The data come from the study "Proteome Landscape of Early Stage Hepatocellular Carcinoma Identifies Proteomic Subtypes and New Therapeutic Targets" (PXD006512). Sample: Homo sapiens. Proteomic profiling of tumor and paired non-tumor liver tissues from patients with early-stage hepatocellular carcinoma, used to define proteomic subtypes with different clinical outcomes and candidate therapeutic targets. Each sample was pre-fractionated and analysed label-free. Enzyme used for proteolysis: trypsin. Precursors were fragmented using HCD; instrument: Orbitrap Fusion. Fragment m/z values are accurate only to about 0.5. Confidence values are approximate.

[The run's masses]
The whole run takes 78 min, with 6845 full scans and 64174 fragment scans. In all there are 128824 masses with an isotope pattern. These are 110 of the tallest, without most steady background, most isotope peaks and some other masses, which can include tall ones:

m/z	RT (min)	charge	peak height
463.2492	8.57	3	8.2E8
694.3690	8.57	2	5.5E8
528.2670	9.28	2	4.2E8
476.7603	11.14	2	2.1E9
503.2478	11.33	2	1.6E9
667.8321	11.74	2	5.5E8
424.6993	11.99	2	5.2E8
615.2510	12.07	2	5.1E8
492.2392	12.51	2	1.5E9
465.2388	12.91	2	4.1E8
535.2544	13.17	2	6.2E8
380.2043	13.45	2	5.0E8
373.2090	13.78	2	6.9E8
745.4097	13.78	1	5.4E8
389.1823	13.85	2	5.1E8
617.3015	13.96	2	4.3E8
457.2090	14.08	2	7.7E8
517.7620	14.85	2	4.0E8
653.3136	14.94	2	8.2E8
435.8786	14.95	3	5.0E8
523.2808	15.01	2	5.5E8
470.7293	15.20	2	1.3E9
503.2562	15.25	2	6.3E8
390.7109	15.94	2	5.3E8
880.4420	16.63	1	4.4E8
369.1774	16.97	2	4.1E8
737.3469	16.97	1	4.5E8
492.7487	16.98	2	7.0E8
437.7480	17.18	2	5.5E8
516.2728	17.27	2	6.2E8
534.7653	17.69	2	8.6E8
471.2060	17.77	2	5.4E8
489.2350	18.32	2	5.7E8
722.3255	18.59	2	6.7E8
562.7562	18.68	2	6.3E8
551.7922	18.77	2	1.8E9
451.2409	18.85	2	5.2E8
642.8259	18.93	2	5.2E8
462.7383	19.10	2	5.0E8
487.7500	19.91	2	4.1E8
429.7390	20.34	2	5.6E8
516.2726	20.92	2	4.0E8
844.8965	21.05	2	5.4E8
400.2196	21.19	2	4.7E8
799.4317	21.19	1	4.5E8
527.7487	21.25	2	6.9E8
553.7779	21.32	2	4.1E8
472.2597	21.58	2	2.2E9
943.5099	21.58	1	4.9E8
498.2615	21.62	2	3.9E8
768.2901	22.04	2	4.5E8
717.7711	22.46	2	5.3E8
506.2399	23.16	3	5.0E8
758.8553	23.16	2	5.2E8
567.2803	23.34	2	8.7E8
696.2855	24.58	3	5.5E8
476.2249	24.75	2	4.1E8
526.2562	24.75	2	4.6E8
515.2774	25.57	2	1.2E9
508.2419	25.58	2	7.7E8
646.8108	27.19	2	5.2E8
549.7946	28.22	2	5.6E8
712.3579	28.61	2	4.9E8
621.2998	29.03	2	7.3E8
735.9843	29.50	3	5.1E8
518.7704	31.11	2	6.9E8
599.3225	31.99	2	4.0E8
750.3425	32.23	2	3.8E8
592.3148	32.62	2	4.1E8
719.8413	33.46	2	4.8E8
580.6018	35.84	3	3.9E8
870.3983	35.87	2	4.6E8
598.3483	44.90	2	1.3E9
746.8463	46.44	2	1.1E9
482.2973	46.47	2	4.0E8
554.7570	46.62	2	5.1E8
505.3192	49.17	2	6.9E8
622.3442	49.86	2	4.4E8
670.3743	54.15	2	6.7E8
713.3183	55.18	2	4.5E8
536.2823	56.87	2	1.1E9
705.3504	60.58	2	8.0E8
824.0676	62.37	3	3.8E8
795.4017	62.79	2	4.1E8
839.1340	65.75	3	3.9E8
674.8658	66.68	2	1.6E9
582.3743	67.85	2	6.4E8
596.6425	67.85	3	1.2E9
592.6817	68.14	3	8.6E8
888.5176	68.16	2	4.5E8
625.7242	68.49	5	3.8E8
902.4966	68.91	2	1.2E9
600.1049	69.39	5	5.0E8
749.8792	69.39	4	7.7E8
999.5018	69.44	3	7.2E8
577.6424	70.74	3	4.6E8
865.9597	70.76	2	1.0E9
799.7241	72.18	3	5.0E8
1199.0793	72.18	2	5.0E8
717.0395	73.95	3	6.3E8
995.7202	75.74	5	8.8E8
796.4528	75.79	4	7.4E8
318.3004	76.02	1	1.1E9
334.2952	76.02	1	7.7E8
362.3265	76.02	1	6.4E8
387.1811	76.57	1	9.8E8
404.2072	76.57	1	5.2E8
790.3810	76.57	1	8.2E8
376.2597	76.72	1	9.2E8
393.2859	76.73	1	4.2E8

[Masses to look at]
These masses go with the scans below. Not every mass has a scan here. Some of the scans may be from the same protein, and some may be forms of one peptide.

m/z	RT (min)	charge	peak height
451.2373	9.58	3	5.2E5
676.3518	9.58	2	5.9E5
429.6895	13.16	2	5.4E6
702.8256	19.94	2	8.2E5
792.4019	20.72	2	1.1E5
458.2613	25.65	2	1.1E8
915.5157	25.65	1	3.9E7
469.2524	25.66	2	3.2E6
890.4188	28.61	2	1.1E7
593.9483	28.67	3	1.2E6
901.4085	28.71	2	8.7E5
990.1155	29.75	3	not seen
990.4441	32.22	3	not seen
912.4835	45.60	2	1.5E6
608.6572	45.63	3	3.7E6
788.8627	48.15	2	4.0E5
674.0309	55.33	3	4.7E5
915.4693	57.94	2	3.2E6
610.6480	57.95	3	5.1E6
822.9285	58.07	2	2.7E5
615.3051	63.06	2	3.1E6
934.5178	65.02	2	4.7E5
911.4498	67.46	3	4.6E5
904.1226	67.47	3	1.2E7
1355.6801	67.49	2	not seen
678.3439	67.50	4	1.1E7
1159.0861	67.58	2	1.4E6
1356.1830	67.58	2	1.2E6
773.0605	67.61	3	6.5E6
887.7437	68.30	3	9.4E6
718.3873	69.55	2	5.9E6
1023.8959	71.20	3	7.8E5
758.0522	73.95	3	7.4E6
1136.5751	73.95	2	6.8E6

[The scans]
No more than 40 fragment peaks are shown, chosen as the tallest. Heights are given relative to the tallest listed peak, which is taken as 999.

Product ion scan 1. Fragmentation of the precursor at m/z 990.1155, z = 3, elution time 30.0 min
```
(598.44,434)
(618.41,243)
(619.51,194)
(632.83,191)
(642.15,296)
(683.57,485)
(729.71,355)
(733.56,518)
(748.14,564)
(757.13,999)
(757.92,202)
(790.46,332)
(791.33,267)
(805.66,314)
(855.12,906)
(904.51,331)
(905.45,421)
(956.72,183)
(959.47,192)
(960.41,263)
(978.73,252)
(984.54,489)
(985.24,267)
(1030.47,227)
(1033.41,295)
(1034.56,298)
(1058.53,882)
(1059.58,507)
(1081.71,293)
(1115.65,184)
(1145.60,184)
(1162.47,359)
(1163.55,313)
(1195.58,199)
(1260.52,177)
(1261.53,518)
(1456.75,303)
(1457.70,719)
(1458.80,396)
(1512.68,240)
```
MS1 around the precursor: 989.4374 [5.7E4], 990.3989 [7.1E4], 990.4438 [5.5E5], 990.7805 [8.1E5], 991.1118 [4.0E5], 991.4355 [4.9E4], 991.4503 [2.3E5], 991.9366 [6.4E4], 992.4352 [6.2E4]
Assignments: 618.41: y6 | 733.56: y7 +D | 790.46: y8 +G | 904.51: y9 +N | 1033.41: y10 +E | 1260.52: y12 +VQ | 1456.75: y14 +PV | 1162.47: y22++ | 959.47: b8 | 1058.53: b9 +V | 1195.58: b10 +H | 598.44: b10++ | 642.15: b11++ +S | 1512.68: b13 +TE | 757.13: b13++ | 805.66: b14++ +P | 855.12: b15++ +V | 748.14: b13-H2O++ | 984.54: p-H2O+++ | 1059.58: b9 iso1
Peptide: FPDREENAVHSTEPVVQENGDEAGEGR
Match confidence: 0.99
Runners-up: none
From: Vigilin (HDLBP, Q00341)

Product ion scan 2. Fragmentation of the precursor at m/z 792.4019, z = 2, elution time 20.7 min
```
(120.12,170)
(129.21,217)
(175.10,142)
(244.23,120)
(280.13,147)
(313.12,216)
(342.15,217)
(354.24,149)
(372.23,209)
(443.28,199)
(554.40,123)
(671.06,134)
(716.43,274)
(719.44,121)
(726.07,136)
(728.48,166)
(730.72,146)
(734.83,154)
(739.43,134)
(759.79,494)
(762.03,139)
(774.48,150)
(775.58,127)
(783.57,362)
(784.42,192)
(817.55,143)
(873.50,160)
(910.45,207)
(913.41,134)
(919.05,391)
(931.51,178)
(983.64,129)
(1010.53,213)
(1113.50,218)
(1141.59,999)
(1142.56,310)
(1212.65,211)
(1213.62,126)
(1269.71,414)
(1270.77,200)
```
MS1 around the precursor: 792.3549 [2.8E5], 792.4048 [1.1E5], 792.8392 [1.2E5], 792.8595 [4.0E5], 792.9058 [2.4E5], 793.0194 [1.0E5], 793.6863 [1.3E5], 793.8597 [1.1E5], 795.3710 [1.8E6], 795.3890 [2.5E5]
Assignments: 175.10: y1 +R | 716.43: y6 | 817.55: y7 +T | 931.51: y8 +N | 1141.59: y10 +PL | 1212.65: y11 +A | 1269.71: y12 +G | 372.23: b3 +EK(+57.02)G | 443.28: b4 +A | 913.41: y8-H2O | 354.24: b3-H2O | 739.43: a7 | 783.57: p-H2O++ | 1142.56: y10 iso1 | 1213.62: y11 iso1 | 1270.77: y12 iso1
Peptide: EK(+57.02)GAPLNTPVTEDR
Match confidence: 0.70
Runners-up: none
From: Electron transfer flavoprotein-ubiquinone oxidoreductase, mitochondrial (ETFDH, Q16134), if the peptide is right

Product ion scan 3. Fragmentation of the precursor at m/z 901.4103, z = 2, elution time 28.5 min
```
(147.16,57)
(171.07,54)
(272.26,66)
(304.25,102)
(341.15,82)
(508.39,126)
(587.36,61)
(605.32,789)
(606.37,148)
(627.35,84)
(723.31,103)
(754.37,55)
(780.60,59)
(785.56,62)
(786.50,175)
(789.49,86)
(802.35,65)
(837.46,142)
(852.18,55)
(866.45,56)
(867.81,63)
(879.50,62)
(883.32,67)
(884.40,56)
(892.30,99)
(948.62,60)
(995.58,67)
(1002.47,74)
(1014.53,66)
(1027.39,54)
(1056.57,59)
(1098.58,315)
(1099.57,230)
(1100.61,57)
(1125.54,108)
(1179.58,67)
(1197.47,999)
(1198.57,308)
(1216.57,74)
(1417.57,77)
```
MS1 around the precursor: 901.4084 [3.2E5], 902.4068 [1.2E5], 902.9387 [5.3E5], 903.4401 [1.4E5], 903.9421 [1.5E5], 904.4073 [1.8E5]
Assignments: 147.16: y1 +K | 508.39: y4 +PTY | 605.32: y5 +P | 1216.57: y10 | 1417.57: y12 +NS | 852.18: y15++ +ATL | 171.07: b2 +VA | 272.26: b3 +T | 866.45: b8 | 995.58: b9 +E | 1197.47: b11 +SD | 587.36: y5-H2O | 789.49: y7-H2O | 1179.58: b11-H2O | 892.30: p-H2O++ | 606.37: y5 iso1 | 1198.57: b11 iso1
Peptide: VATLNSEEESDPPTYK and a sodium ion in place of a proton (+21.982 Da), position not fixed by the fragments
Match confidence: 0.90
Runners-up: none
From: Vigilin (HDLBP, Q00341)

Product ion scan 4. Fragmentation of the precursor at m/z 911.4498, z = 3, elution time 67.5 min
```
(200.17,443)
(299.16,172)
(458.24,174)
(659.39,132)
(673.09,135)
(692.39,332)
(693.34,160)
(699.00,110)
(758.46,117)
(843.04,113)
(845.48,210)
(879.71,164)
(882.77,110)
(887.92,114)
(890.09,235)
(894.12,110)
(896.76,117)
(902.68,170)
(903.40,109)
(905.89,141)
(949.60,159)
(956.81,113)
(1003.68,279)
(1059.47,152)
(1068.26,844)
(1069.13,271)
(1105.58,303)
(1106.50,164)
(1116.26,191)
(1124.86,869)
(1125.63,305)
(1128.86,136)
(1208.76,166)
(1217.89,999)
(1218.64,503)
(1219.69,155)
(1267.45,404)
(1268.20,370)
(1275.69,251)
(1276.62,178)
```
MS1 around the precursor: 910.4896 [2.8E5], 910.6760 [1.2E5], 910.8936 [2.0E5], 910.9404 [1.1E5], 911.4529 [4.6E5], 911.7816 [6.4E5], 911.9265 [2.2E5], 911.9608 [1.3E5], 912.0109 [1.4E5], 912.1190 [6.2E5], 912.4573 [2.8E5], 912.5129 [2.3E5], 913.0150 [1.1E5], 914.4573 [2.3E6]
Assignments: no assignments
Peptide: unidentified

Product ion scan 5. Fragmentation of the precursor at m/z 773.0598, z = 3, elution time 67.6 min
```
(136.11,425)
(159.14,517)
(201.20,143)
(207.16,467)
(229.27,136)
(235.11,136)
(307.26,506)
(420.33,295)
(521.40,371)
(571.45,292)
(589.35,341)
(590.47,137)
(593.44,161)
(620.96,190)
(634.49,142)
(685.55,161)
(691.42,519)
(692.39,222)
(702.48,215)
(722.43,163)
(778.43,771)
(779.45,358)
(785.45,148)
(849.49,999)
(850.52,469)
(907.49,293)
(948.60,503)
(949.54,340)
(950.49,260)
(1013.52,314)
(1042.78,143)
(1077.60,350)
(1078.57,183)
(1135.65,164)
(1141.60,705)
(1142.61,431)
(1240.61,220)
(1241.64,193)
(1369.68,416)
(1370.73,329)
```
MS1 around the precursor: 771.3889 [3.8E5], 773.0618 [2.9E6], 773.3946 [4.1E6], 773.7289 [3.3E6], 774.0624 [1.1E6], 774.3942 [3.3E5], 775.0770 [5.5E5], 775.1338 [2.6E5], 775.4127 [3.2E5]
Assignments: 307.26: y2 +C(+57.02)K | 420.33: y3 +L | 521.40: y4 +T | 634.49: y5 +L | 691.42: y6 +G | 778.43: y7 +S | 849.49: y8 +A | 948.60: y9 +V | 1077.60: y10 +E | 235.11: b2 +AY | 785.45: b6 | 1013.52: b8 +LD | 1141.60: b9 +Q | 571.45: b9++ | 1240.61: b10 +V | 620.96: b10++ | 1369.68: b11 +E | 685.55: b11++ | 207.16: a2 | 136.11: Y immonium | 159.14: W immonium | 692.39: y6 iso1 | 779.45: y7 iso1 | 850.52: y8 iso1 | 1078.57: y10 iso1 | 1142.61: b9 iso1 | 1241.64: b10 iso1 | 1370.73: b11 iso1
Peptide: AYWQVHLDQVEVASGLTLC(+57.02)K
Match confidence: 0.99
Runners-up: none
From: Cathepsin D (CTSD, P07339)

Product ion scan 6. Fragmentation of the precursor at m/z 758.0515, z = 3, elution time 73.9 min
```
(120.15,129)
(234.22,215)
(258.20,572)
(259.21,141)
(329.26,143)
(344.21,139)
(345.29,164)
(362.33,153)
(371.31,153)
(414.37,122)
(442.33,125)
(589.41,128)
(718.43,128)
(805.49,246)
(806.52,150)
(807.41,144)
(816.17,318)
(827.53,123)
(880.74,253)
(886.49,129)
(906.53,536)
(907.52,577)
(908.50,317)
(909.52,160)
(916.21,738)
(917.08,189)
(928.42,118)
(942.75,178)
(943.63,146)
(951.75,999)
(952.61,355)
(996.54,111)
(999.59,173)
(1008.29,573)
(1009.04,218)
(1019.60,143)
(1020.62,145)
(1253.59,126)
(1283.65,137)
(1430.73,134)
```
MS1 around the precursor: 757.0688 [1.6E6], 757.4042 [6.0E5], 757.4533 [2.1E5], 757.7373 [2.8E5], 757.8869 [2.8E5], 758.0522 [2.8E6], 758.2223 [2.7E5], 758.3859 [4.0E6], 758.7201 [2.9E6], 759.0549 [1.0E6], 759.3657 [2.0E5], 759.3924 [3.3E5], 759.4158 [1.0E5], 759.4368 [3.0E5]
Assignments: 234.22: y2 +SK | 362.33: y3 +Q | 589.41: y5 +NL | 827.53: y7 +SE(+21.98) | 928.42: y8 +T | 1283.65: y11 +NQL | 1430.73: y12 +F | 816.17: y14++ +SI | 880.74: y15++ +E | 916.21: y16++ +A | 951.75: y17++ +A | 1008.29: y18++ +L | 258.20: b3 +SGI | 371.31: b4 +L | 442.33: b5 +A | 344.21: y3-H2O | 345.29: y3-NH3 | 942.75: y17-H2O++ | 414.37: y7++ or a5 | 120.15: F immonium
Peptide: SGILAAESIFNQLTSENLQSK + a sodium ion in place of a proton (+21.982 Da) (site open)
Match confidence: 0.90
Runners-up: none
From: Electron transfer flavoprotein-ubiquinone oxidoreductase, mitochondrial (ETFDH, Q16134)

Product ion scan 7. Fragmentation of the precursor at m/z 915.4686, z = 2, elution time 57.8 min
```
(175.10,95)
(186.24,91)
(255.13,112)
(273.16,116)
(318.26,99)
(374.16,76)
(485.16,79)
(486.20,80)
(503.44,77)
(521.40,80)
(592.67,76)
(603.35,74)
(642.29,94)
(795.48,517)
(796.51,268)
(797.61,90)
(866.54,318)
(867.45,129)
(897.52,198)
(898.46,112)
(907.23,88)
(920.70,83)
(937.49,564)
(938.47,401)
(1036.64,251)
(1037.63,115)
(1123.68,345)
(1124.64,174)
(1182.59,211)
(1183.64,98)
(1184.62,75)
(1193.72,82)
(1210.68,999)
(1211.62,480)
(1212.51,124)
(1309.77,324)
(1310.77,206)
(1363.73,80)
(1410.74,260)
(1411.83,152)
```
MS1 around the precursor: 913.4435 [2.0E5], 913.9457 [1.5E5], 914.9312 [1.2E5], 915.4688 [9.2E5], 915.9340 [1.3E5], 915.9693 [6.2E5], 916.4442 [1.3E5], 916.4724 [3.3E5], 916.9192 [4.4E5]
Assignments: 175.10: y1 +R | 795.48: y6 | 866.54: y7 +A | 937.49: y8 +A | 1036.64: y9 +V | 1123.68: y10 +S | 1210.68: y11 +S | 1309.77: y12 +V | 1410.74: y13 +T | 186.24: b2 +AN | 273.16: b3 +S | 521.40: b5 +FT | 1193.72: y11-NH3 | 255.13: b3-H2O | 503.44: b5-H2O | 603.35: b6-NH3 | 796.51: y6 iso1 | 867.45: y7 iso1 | 938.47: y8 iso1 | 1037.63: y9 iso1 | 1124.64: y10 iso1 | 1211.62: y11 iso1 | 1310.77: y12 iso1 | 1411.83: y13 iso1
Peptide: ANSFTVSSVAAPSWLHR
Match confidence: 0.99
Runners-up: none
From: Vigilin (HDLBP, Q00341)

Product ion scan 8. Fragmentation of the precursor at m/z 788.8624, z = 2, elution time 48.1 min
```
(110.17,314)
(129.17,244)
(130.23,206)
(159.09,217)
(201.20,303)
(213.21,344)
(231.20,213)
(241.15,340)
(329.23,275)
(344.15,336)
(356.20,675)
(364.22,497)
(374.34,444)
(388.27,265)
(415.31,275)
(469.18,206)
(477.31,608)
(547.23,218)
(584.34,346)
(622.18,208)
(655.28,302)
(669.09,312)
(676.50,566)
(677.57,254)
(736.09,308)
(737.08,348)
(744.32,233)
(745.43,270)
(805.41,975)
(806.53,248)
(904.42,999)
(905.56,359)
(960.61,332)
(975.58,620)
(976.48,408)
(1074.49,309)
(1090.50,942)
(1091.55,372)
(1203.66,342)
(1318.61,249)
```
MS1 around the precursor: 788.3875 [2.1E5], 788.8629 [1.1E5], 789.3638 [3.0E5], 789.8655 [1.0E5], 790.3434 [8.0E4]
Assignments: 364.22: y3 +GC(+57.02)K | 477.31: y4 +I | 676.50: y6 +AQ | 805.41: y7 +E | 904.42: y8 +V | 975.58: y9 +A | 1090.50: y10 +D | 1203.66: y11 +L | 1318.61: y12 +D | 374.34: b3 +EED | 129.17: y1-H2O | 241.15: b2-H2O | 356.20: b3-H2O | 469.18: b4-H2O | 584.34: b5-H2O | 655.28: b6-H2O | 231.20: a2 | 744.32: a7 | 677.57: y6 iso1 | 806.53: y7 iso1 | 905.56: y8 iso1 | 976.48: y9 iso1 | 1091.55: y10 iso1
Peptide: EEDLDAVEAQIGC(+57.02)K
Match confidence: 0.99
Runners-up: none
From: F-box only protein 3 (FBXO3, Q9UK99)

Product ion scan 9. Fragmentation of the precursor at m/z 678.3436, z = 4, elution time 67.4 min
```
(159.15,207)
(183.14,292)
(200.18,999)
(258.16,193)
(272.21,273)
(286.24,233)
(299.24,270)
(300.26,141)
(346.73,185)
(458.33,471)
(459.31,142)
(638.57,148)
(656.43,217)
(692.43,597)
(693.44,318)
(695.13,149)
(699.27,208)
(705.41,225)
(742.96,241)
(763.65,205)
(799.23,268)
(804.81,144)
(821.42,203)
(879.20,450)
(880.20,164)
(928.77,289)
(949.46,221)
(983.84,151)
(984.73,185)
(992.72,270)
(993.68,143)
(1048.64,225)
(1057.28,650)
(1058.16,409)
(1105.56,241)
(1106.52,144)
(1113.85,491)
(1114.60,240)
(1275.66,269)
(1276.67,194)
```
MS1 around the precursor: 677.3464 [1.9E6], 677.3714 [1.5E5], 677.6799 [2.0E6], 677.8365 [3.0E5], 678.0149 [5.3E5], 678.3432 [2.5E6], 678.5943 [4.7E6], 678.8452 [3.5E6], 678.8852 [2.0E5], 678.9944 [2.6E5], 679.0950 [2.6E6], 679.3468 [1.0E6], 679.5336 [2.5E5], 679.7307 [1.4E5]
Assignments: 458.33: y4 | 692.43: y6 +PH | 346.73: y6++ | 821.42: y7 +E | 949.46: y8 +Q | 1048.64: y9 +V | 1105.56: y10 +G | 1275.66: y12 +GL | 638.57: y12++ | 695.13: y13++ +L | 763.65: y14++ +H | 799.23: y15++ +A | 879.20: y16++ +C(+57.02) | 928.77: y17++ +V | 992.72: y18++ +Q | 1057.28: y19++ +E | 705.41: y19+++ | 1113.85: y20++ +L | 742.96: y20+++ | 804.81: y21+++ +W | 200.18: b2 +AQ | 299.24: b3 +V | 1114.60: b9 | 286.24: y2-H2O | 183.14: b2-NH3 | 159.15: W immonium | 459.31: y4 iso1 | 693.44: y6 iso1 | 1106.52: y10 iso1 | 1276.67: y12 iso1
Peptide: AQVWLEQVC(+57.02)AHLGLGVQEPHPGER
Match confidence: 0.99
Runners-up: none
From: Nicotinate phosphoribosyltransferase (NAPRT, Q6XQN6)

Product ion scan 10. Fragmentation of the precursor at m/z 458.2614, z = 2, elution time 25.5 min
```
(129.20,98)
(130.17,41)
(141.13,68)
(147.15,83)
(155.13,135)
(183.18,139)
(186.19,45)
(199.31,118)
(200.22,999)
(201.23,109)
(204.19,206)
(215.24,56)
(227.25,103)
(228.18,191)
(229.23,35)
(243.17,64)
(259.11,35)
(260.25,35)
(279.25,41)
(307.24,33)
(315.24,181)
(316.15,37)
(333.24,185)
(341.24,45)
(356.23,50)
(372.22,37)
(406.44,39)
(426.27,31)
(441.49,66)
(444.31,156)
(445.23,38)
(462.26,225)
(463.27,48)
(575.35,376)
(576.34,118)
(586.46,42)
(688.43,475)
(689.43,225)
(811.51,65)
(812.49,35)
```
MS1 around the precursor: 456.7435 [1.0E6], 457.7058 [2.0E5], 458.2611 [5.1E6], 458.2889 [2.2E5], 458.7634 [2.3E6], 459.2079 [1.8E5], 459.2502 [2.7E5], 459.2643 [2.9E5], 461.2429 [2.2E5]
Assignments: 147.15: y1 +K | 204.19: y2 +G | 333.24: y3 +E | 462.26: y4 +E | 575.35: y5 +L | 688.43: y6 +I | 228.18: b2 +NI | 341.24: b3 +I | 129.20: y1-H2O | 186.19: y2-H2O | 315.24: y3-H2O | 444.31: y4-H2O | 200.22: a2 | 463.27: y4 iso1 | 576.34: y5 iso1 | 689.43: y6 iso1
Peptide: NIILEEGK
Match confidence: 0.99
Runners-up: none
From: Cofilin-1 (CFL1, P23528)

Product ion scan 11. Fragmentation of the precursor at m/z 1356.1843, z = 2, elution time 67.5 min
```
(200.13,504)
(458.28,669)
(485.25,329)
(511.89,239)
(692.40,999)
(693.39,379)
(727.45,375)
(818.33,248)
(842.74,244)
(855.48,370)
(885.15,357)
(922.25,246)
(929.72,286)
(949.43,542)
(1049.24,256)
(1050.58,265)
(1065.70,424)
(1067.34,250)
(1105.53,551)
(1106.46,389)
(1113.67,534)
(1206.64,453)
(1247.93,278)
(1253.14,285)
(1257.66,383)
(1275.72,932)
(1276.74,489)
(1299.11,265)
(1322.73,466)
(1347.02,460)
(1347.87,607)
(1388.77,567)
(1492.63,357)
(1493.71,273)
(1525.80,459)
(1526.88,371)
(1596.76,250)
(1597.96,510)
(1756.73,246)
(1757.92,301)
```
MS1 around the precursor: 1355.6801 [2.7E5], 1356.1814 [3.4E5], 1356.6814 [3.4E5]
Assignments: 458.28: y4 | 692.40: y6 +PH | 949.43: y8 +QE | 1105.53: y10 +GV | 1275.72: y12 +GL | 1388.77: y13 +L | 1525.80: y14 +H | 1596.76: y15 +A | 1756.73: y16 +C(+57.02) | 1113.67: y20++ | 1206.64: y21++ +W | 200.13: b2 +AQ | 485.25: b4 +VW | 727.45: b6 +LE | 855.48: b7 +Q | 1322.73: b11 | 1492.63: b13 +LG | 1347.02: p-H2O++ | 693.39: y6 iso1 | 1106.46: y10 iso1 | 1276.74: y12 iso1 | 1493.71: b13 iso1 | 1526.88: y14 iso1 | 1757.92: y16 iso1
Peptide: AQVWLEQVC(+57.02)AHLGLGVQEPHPGER with an M+1 precursor
Match confidence: 0.99
Runners-up: none
From: Nicotinate phosphoribosyltransferase (NAPRT, Q6XQN6)

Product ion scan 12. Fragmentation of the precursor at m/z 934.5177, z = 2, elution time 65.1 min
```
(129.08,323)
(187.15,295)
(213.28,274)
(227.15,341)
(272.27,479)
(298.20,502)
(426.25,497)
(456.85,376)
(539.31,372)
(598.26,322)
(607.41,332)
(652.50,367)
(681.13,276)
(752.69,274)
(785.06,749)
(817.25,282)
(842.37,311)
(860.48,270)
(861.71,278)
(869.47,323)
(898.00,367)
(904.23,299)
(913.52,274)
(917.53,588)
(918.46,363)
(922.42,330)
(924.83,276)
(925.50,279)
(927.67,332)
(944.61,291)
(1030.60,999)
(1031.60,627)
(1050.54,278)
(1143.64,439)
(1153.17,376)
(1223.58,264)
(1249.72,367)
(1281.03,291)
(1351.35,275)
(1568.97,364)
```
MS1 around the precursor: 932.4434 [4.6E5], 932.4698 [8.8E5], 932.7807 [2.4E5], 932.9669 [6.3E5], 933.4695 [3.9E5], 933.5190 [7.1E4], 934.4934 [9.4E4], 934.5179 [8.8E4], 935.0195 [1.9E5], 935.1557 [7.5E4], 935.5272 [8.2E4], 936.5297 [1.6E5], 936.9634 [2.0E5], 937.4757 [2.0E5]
Assignments: 860.48: y9 | 917.53: y10 +G | 1030.60: y11 +L | 1143.64: y12 +I | 1568.97: y16 | 785.06: y16++ | 129.08: y1-H2O | 272.27: a2 | 925.50: p-H2O++ | 918.46: y10 iso1 | 1031.60: y11 iso1
Peptide: WIPEAQILGGGQVATLSK
Match confidence: 0.90
Runners-up: none
From: Myotubularin-related protein 12 (MTMR12, Q9C0I1)

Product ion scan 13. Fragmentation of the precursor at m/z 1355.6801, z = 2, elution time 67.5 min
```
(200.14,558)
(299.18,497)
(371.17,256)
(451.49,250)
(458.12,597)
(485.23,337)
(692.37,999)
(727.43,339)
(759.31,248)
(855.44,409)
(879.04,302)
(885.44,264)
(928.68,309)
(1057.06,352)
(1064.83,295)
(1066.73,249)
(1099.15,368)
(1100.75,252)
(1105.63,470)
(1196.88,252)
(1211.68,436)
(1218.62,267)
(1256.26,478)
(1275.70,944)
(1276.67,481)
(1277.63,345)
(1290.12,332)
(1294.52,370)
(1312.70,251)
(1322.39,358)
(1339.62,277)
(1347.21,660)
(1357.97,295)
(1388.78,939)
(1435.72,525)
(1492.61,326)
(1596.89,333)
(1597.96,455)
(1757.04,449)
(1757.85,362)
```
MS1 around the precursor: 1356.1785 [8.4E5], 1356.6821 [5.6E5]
The same neutral mass as scan 9, at another charge and at about the same time. Shared peaks include that scan's b3, y4, y6, y10, y12, y16++, y17++ and y19++.
Assignments: 458.12: y4 | 692.37: y6 +PH | 1105.63: y10 | 1218.62: y11 +L | 1275.70: y12 +G | 1388.78: y13 +L | 1596.89: y15 +AH | 1757.04: y16 +C(+57.02) | 879.04: y16++ | 928.68: y17++ +V | 1057.06: y19++ +EQ | 1256.26: y22++ +VWL | 200.14: b2 +AQ | 299.18: b3 +V | 485.23: b4 +W | 727.43: b6 +LE | 855.44: b7 +Q | 1435.72: b12 | 1276.67: y12 iso1 | 1757.85: y16 iso1
Peptide: AQVWLEQVC(+57.02)AHLGLGVQEPHPGER
Match confidence: 0.99
Runners-up: none
From: Nicotinate phosphoribosyltransferase (NAPRT, Q6XQN6)

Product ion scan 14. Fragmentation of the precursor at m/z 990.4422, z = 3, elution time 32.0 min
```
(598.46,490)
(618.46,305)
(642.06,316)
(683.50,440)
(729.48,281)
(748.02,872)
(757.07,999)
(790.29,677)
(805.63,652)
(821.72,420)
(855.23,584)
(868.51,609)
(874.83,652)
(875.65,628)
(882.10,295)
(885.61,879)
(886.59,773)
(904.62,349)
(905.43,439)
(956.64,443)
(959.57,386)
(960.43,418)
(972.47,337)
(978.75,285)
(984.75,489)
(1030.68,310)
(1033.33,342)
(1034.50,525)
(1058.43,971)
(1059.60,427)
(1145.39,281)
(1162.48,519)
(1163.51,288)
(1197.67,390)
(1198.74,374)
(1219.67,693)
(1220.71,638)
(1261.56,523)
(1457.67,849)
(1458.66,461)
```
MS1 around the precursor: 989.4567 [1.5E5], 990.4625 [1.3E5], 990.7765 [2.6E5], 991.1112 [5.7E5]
Against scan 1, the neutral mass is about 0.98 Da heavier. Recurring here: scan 1's b9, b10++, b11++, b13++, b14++, b15++, y6 and y8.
Assignments: 618.46: y6 | 790.29: y8 +GD | 905.43: y9 +N(+0.98) | 1034.50: y10 +E | 1162.48: y11 +Q | 1261.56: y12 +V | 1457.67: y14 +PV | 729.48: y14++ | 956.64: y18++ | 1058.43: b9 | 598.46: b10++ +H | 642.06: b11++ +S | 757.07: b13++ +TE | 805.63: b14++ +P | 855.23: b15++ +V | 904.62: b16++ +V | 1033.33: b18++ +QE | 1145.39: y11-NH3 | 959.57: b8 or b17-H2O++ | 984.75: p-H2O+++ | 1059.60: b9 iso1 | 1163.51: y11 iso1 | 1458.66: y14 iso1
Peptide: FPDREENAVHSTEPVVQEN(+0.98)GDEAGEGR
Match confidence: 0.99
Runners-up: none
From: Vigilin (HDLBP, Q00341)

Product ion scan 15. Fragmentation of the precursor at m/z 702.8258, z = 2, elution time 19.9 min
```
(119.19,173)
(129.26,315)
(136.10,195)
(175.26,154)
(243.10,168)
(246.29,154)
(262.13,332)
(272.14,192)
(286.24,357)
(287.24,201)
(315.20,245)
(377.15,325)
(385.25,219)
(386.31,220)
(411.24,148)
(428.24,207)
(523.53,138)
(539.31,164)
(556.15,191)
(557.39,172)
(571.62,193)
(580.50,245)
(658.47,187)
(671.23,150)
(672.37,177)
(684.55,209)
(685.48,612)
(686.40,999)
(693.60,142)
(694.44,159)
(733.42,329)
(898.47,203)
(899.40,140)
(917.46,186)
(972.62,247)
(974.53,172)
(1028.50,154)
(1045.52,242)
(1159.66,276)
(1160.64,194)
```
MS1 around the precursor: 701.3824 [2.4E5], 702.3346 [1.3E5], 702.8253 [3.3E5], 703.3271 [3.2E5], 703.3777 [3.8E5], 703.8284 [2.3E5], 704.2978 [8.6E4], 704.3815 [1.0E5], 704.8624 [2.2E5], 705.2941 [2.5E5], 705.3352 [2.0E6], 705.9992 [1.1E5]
Assignments: 246.29: y2 +IN | 672.37: y6 | 262.13: b2 +TC(+57.02) | 377.15: b3 +D | 733.42: b6 +IKD | 917.46: b8 +PS | 1045.52: b9 +Q | 523.53: b9++ | 1159.66: b10 +N | 580.50: b10++ | 898.47: y8-NH3 | 1028.50: y9 or b9-NH3 | 1160.64: b10 iso1
Peptide: TC(+57.02)DIKDPSQNIN
Match confidence: 0.99
Runners-up: none
From: Electron transfer flavoprotein-ubiquinone oxidoreductase, mitochondrial (ETFDH, Q16134)

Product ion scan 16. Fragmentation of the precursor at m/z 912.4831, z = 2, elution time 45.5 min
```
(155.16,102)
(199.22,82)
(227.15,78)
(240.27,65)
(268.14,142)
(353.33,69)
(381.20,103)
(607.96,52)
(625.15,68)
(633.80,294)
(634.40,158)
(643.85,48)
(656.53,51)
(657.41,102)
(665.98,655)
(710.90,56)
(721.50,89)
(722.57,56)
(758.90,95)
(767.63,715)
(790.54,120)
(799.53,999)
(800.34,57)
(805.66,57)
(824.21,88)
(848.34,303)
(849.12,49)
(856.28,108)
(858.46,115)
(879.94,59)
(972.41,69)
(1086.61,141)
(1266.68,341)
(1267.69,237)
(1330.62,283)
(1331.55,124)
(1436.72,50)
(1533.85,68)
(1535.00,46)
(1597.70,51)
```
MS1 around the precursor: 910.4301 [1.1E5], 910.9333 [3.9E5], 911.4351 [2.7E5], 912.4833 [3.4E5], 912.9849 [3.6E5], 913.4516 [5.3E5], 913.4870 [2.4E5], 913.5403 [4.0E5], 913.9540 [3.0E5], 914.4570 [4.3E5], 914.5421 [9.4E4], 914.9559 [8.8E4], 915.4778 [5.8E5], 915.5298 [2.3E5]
Assignments: 721.50: y6 | 858.46: y7 +H | 972.41: y8 +N | 1086.61: y9 +N | 1330.62: y11 +PM(+15.99) | 665.98: y11++ | 1597.70: y14 +PGL | 799.53: y14++ | 856.28: y15++ +L | 227.15: b2 +IL | 381.20: b4 +PG | 1533.85: b14-NH3 | 199.22: a2 | 353.33: a4 | 1331.55: y11 iso1 | 1535.00: b14-NH3 iso1
Peptide: ILPGLPM(+15.99)NNHGNYIVR
Match confidence: 0.99
Runners-up: none
From: Electron transfer flavoprotein-ubiquinone oxidoreductase, mitochondrial (ETFDH, Q16134)

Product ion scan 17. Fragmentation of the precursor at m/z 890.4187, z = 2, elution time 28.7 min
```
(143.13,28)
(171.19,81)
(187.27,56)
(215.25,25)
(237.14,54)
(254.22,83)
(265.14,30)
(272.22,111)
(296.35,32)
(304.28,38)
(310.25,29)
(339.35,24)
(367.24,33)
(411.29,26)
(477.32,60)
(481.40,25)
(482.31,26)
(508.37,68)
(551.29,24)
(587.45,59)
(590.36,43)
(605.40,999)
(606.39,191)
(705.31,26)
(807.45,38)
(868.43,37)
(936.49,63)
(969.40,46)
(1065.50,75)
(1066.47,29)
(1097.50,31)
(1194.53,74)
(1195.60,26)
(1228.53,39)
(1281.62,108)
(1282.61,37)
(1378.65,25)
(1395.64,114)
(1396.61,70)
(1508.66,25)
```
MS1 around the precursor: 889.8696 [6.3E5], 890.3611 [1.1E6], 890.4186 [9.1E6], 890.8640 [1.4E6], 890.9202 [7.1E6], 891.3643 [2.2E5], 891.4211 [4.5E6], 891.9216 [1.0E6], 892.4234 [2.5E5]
Compared with scan 3, this peptide measures about 21.98 Da lighter. Recurring here: that scan's b2, b3, y4 and y5. Shifted by that mass: scan 3's y10 to 1194.53, y12 to 1395.64.
Assignments: 310.25: y2 +YK | 411.29: y3 +T | 508.37: y4 +P | 605.40: y5 +P | 807.45: y7 +SD | 936.49: y8 +E | 1065.50: y9 +E | 1194.53: y10 +E | 1281.62: y11 +S | 1395.64: y12 +N | 1508.66: y13 +L | 171.19: b2 +VA | 272.22: b3 +T | 587.45: y5-H2O | 1378.65: y12-NH3 | 254.22: b3-H2O | 367.24: b4-H2O | 481.40: b5-H2O | 482.31: b5-NH3 | 143.13: a2 | 606.39: y5 iso1 | 1066.47: y9 iso1 | 1195.60: y10 iso1 | 1282.61: y11 iso1 | 1396.61: y12 iso1
Peptide: VATLNSEEESDPPTYK
Match confidence: 0.99
Runners-up: none
From: Vigilin (HDLBP, Q00341)

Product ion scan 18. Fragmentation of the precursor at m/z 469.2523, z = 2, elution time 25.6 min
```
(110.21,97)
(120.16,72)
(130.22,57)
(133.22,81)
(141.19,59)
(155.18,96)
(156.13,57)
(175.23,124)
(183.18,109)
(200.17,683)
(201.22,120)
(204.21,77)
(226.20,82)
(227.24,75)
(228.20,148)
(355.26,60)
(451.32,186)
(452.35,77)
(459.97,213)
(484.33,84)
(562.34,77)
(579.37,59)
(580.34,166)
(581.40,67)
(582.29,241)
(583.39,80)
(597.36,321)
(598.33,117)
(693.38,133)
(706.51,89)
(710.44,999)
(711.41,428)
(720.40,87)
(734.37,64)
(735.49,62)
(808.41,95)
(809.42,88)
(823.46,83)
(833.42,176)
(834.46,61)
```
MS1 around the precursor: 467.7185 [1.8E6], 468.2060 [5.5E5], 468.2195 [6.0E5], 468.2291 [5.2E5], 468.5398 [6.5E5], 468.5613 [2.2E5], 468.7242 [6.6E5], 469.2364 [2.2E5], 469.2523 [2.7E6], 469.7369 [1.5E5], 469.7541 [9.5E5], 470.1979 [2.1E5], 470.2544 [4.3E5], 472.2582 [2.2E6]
Compared with scan 10, this peptide measures about 21.98 Da heavier. Shared peaks include that scan's b2 and y2. Moved by the same mass: scan 10's y3 to 355.26, y4 to 484.33, y5 to 597.36, y6 to 710.44.
Assignments: 204.21: y2 +GK | 355.26: y3 +E(+21.98) | 484.33: y4 +E | 597.36: y5 +L | 710.44: y6 +I | 823.46: y7 +I | 228.20: b2 +NI | 734.37: b6 | 130.22: y1-NH3 | 579.37: y5-H2O | 580.34: y5-NH3 | 693.38: y6-NH3 | 200.17: a2 | 581.40: y5-NH3 iso1 | 598.33: y5 iso1 | 711.41: y6 iso1
Peptide: NIILEEGK with a sodium ion in place of a proton (+21.982 Da) (unlocalised)
Match confidence: 0.90
Runners-up: none
From: Cofilin-1 (CFL1, P23528)

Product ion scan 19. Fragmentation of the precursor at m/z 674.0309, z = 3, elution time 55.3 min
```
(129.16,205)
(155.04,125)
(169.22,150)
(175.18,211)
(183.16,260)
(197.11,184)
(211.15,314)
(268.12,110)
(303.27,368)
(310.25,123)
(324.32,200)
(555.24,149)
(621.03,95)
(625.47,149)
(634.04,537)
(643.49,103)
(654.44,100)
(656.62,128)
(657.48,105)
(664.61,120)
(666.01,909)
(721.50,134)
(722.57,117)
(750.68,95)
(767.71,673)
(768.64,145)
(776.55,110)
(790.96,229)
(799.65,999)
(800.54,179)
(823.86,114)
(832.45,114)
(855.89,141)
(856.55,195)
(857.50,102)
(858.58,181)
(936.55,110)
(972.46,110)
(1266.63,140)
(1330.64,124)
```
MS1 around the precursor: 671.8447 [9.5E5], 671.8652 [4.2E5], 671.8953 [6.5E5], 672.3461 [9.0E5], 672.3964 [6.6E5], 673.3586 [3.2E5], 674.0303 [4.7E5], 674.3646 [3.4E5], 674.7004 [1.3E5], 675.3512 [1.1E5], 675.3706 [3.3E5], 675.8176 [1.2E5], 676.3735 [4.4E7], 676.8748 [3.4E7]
Relative to scan 16, the neutral mass is about 196.12 Da heavier. Recurring here: scan 16's y6, y7, y8, y11, y11++, y14++ and y15++.
Assignments: 175.18: y1 +R | 721.50: y6 | 858.58: y7 +H | 972.46: y8 +N | 1330.64: y11 +PM(+15.99)N | 666.01: y11++ | 799.65: y14++ +PGL | 855.89: y15++ +L | 197.11: b2 +VP | 310.25: b3 +I | 169.22: a2
Peptide: VPILPGLPM(+15.99)NNHGNYIVR
Match confidence: 0.99
Runners-up: none
From: Electron transfer flavoprotein-ubiquinone oxidoreductase, mitochondrial (ETFDH, Q16134)

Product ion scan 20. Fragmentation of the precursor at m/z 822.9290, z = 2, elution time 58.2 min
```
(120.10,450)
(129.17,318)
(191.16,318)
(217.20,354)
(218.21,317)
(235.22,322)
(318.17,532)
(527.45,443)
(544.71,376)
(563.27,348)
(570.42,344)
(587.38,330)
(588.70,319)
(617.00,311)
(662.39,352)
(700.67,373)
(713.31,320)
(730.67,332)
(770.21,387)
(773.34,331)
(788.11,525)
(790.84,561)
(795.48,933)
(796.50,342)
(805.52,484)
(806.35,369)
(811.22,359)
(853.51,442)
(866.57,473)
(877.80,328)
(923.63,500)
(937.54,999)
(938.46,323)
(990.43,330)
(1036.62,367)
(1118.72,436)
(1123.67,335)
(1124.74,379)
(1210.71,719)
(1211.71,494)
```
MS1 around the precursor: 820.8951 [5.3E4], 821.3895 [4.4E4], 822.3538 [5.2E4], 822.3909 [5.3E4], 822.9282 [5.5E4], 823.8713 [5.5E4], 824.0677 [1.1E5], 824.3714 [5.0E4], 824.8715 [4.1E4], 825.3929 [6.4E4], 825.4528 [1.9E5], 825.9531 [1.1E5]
Compared with scan 7, this peptide measures about 185.08 Da lighter. Recurring here: that scan's y6, y7, y8, y9, y10 and y11.
Assignments: 795.48: y6 | 866.57: y7 +A | 937.54: y8 +A | 1036.62: y9 +V | 1123.67: y10 +S | 1210.71: y11 +S | 235.22: b2 +SF | 217.20: b2-H2O | 318.17: b3-H2O | 120.10: F immonium | 796.50: y6 iso1 | 938.46: y8 iso1 | 1211.71: y11 iso1
Peptide: SFTVSSVAAPSWLHR
Match confidence: 0.99
Runners-up: none
From: Vigilin (HDLBP, Q00341)

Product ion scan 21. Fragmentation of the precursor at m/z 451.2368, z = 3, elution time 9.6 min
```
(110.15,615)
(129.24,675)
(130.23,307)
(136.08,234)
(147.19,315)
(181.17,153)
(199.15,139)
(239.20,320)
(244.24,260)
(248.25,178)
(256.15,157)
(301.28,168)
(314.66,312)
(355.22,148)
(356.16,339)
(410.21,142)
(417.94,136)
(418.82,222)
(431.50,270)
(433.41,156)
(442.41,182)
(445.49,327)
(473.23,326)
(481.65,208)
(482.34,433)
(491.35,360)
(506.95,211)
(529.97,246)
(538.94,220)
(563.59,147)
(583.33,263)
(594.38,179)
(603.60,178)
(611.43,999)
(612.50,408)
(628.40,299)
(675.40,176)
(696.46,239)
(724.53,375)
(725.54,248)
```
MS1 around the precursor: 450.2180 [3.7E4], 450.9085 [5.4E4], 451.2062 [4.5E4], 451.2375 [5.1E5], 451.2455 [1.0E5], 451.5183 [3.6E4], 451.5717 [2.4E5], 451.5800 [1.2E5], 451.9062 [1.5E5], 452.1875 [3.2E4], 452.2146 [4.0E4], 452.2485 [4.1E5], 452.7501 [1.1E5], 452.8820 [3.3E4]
Assignments: 147.19: y1 +K | 491.35: y4 +TNE | 628.40: y5 +H | 314.66: y5++ | 256.15: b2 +VR | 482.34: b4 +PE | 611.43: b5 +E | 724.53: b6 +I | 431.50: b7++ +H | 538.94: b9++ +TN | 603.60: b10++ +E | 129.24: y1-H2O | 239.20: b2-NH3 | 529.97: b9-H2O++ | 594.38: b10-H2O++ or b5-NH3 | 445.49: p-H2O+++ | 110.15: H immonium | 612.50: b5 iso1
Peptide: VRPEEIHTNEK
Match confidence: 0.99
Runners-up: none
From: Myotubularin-related protein 12 (MTMR12, Q9C0I1)

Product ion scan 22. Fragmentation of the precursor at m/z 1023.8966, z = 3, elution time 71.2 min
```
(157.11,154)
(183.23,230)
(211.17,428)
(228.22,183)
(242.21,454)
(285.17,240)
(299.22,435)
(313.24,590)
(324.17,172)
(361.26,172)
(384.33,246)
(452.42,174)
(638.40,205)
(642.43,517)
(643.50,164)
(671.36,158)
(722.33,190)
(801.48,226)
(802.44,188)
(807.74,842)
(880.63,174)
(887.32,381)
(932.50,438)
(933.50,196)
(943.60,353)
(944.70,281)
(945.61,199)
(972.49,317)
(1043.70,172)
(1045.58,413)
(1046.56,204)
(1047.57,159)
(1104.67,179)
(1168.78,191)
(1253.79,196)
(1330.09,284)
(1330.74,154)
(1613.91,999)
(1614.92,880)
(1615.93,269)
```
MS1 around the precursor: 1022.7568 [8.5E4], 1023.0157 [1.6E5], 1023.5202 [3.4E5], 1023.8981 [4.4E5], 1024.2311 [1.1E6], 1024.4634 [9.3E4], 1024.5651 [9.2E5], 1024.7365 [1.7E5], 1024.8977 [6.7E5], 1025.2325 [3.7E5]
Assignments: 361.26: y3 +TLK | 642.43: y6 +PAI | 943.60: y9 +STL | 1613.91: y14 | 807.74: y14++ | 1330.09: y23++ | 242.21: b3 +AIG | 313.24: b4 +A | 157.11: a2 | 285.17: a4 | 384.33: a5 | 643.50: y6 iso1 | 1614.92: y14 iso1
Peptide: AIGAVPLIQGEYMIPC(+57.02)EK(+57.02)VSTLPAITLK
Match confidence: 0.35
Runners-up: none
From: Cathepsin D (CTSD, P07339), if the peptide is right

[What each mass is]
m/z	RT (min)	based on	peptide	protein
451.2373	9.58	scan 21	VRPEEIHTNEK	MTMR12
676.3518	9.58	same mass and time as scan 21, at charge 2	VRPEEIHTNEK	MTMR12
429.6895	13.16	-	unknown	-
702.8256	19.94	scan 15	TC(+57.02)DIKDPSQNIN	ETFDH
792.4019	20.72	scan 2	EK(+57.02)GAPLNTPVTEDR (uncertain)	ETFDH, if the peptide is right
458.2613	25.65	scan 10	NIILEEGK	CFL1
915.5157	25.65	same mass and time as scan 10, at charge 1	NIILEEGK	CFL1
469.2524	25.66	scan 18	NIILEEGK and a sodium ion in place of a proton (+21.982 Da), position not fixed by the fragments	CFL1
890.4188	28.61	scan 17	VATLNSEEESDPPTYK	HDLBP
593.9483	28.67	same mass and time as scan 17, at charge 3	VATLNSEEESDPPTYK	HDLBP
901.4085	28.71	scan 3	VATLNSEEESDPPTYK + a sodium ion in place of a proton (+21.982 Da) (site open)	HDLBP
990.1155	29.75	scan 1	FPDREENAVHSTEPVVQENGDEAGEGR	HDLBP
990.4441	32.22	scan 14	FPDREENAVHSTEPVVQEN(+0.98)GDEAGEGR	HDLBP
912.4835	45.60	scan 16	ILPGLPM(+15.99)NNHGNYIVR	ETFDH
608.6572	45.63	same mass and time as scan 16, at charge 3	ILPGLPM(+15.99)NNHGNYIVR	ETFDH
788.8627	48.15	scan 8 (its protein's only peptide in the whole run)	EEDLDAVEAQIGC(+57.02)K	FBXO3 (rests on one peptide)
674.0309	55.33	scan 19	VPILPGLPM(+15.99)NNHGNYIVR	ETFDH
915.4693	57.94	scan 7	ANSFTVSSVAAPSWLHR	HDLBP
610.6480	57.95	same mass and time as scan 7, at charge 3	ANSFTVSSVAAPSWLHR	HDLBP
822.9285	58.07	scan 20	SFTVSSVAAPSWLHR	HDLBP
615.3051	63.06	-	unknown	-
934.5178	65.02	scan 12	WIPEAQILGGGQVATLSK	MTMR12
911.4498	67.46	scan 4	unknown	-
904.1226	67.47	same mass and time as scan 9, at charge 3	AQVWLEQVC(+57.02)AHLGLGVQEPHPGER	NAPRT
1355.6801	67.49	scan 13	AQVWLEQVC(+57.02)AHLGLGVQEPHPGER	NAPRT
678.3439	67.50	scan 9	AQVWLEQVC(+57.02)AHLGLGVQEPHPGER	NAPRT
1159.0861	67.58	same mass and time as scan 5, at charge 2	AYWQVHLDQVEVASGLTLC(+57.02)K	CTSD
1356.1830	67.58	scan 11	AQVWLEQVC(+57.02)AHLGLGVQEPHPGER with an M+1 precursor	NAPRT
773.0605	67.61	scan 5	AYWQVHLDQVEVASGLTLC(+57.02)K	CTSD
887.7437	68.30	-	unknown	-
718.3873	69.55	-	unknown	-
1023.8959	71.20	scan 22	AIGAVPLIQGEYMIPC(+57.02)EK(+57.02)VSTLPAITLK (only a guess)	CTSD, if the peptide is right
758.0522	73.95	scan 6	SGILAAESIFNQLTSENLQSK with a sodium ion in place of a proton (+21.982 Da) (unlocalised)	ETFDH
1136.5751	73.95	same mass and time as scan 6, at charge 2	SGILAAESIFNQLTSENLQSK plus a sodium ion in place of a proton (+21.982 Da), site not determined	ETFDH

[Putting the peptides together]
- Scans 1, 3, 7, 14, 17 and 20: 4 peptides of Vigilin (HDLBP, Q00341). These scans cover residues 26-41, 361-377 and 909-935 of its 1268 residues.
- Scans 6, 15, 16 and 19: 4 peptides of Electron transfer flavoprotein-ubiquinone oxidoreductase, mitochondrial (ETFDH, Q16134). These scans cover residues 158-175, 406-426 and 591-602 of its 617 residues. Scan 2 may belong here too.
- Scans 12 and 21: 2 peptides of Myotubularin-related protein 12 (MTMR12, Q9C0I1). These scans cover residues 24-34 and 646-663 of its 747 residues.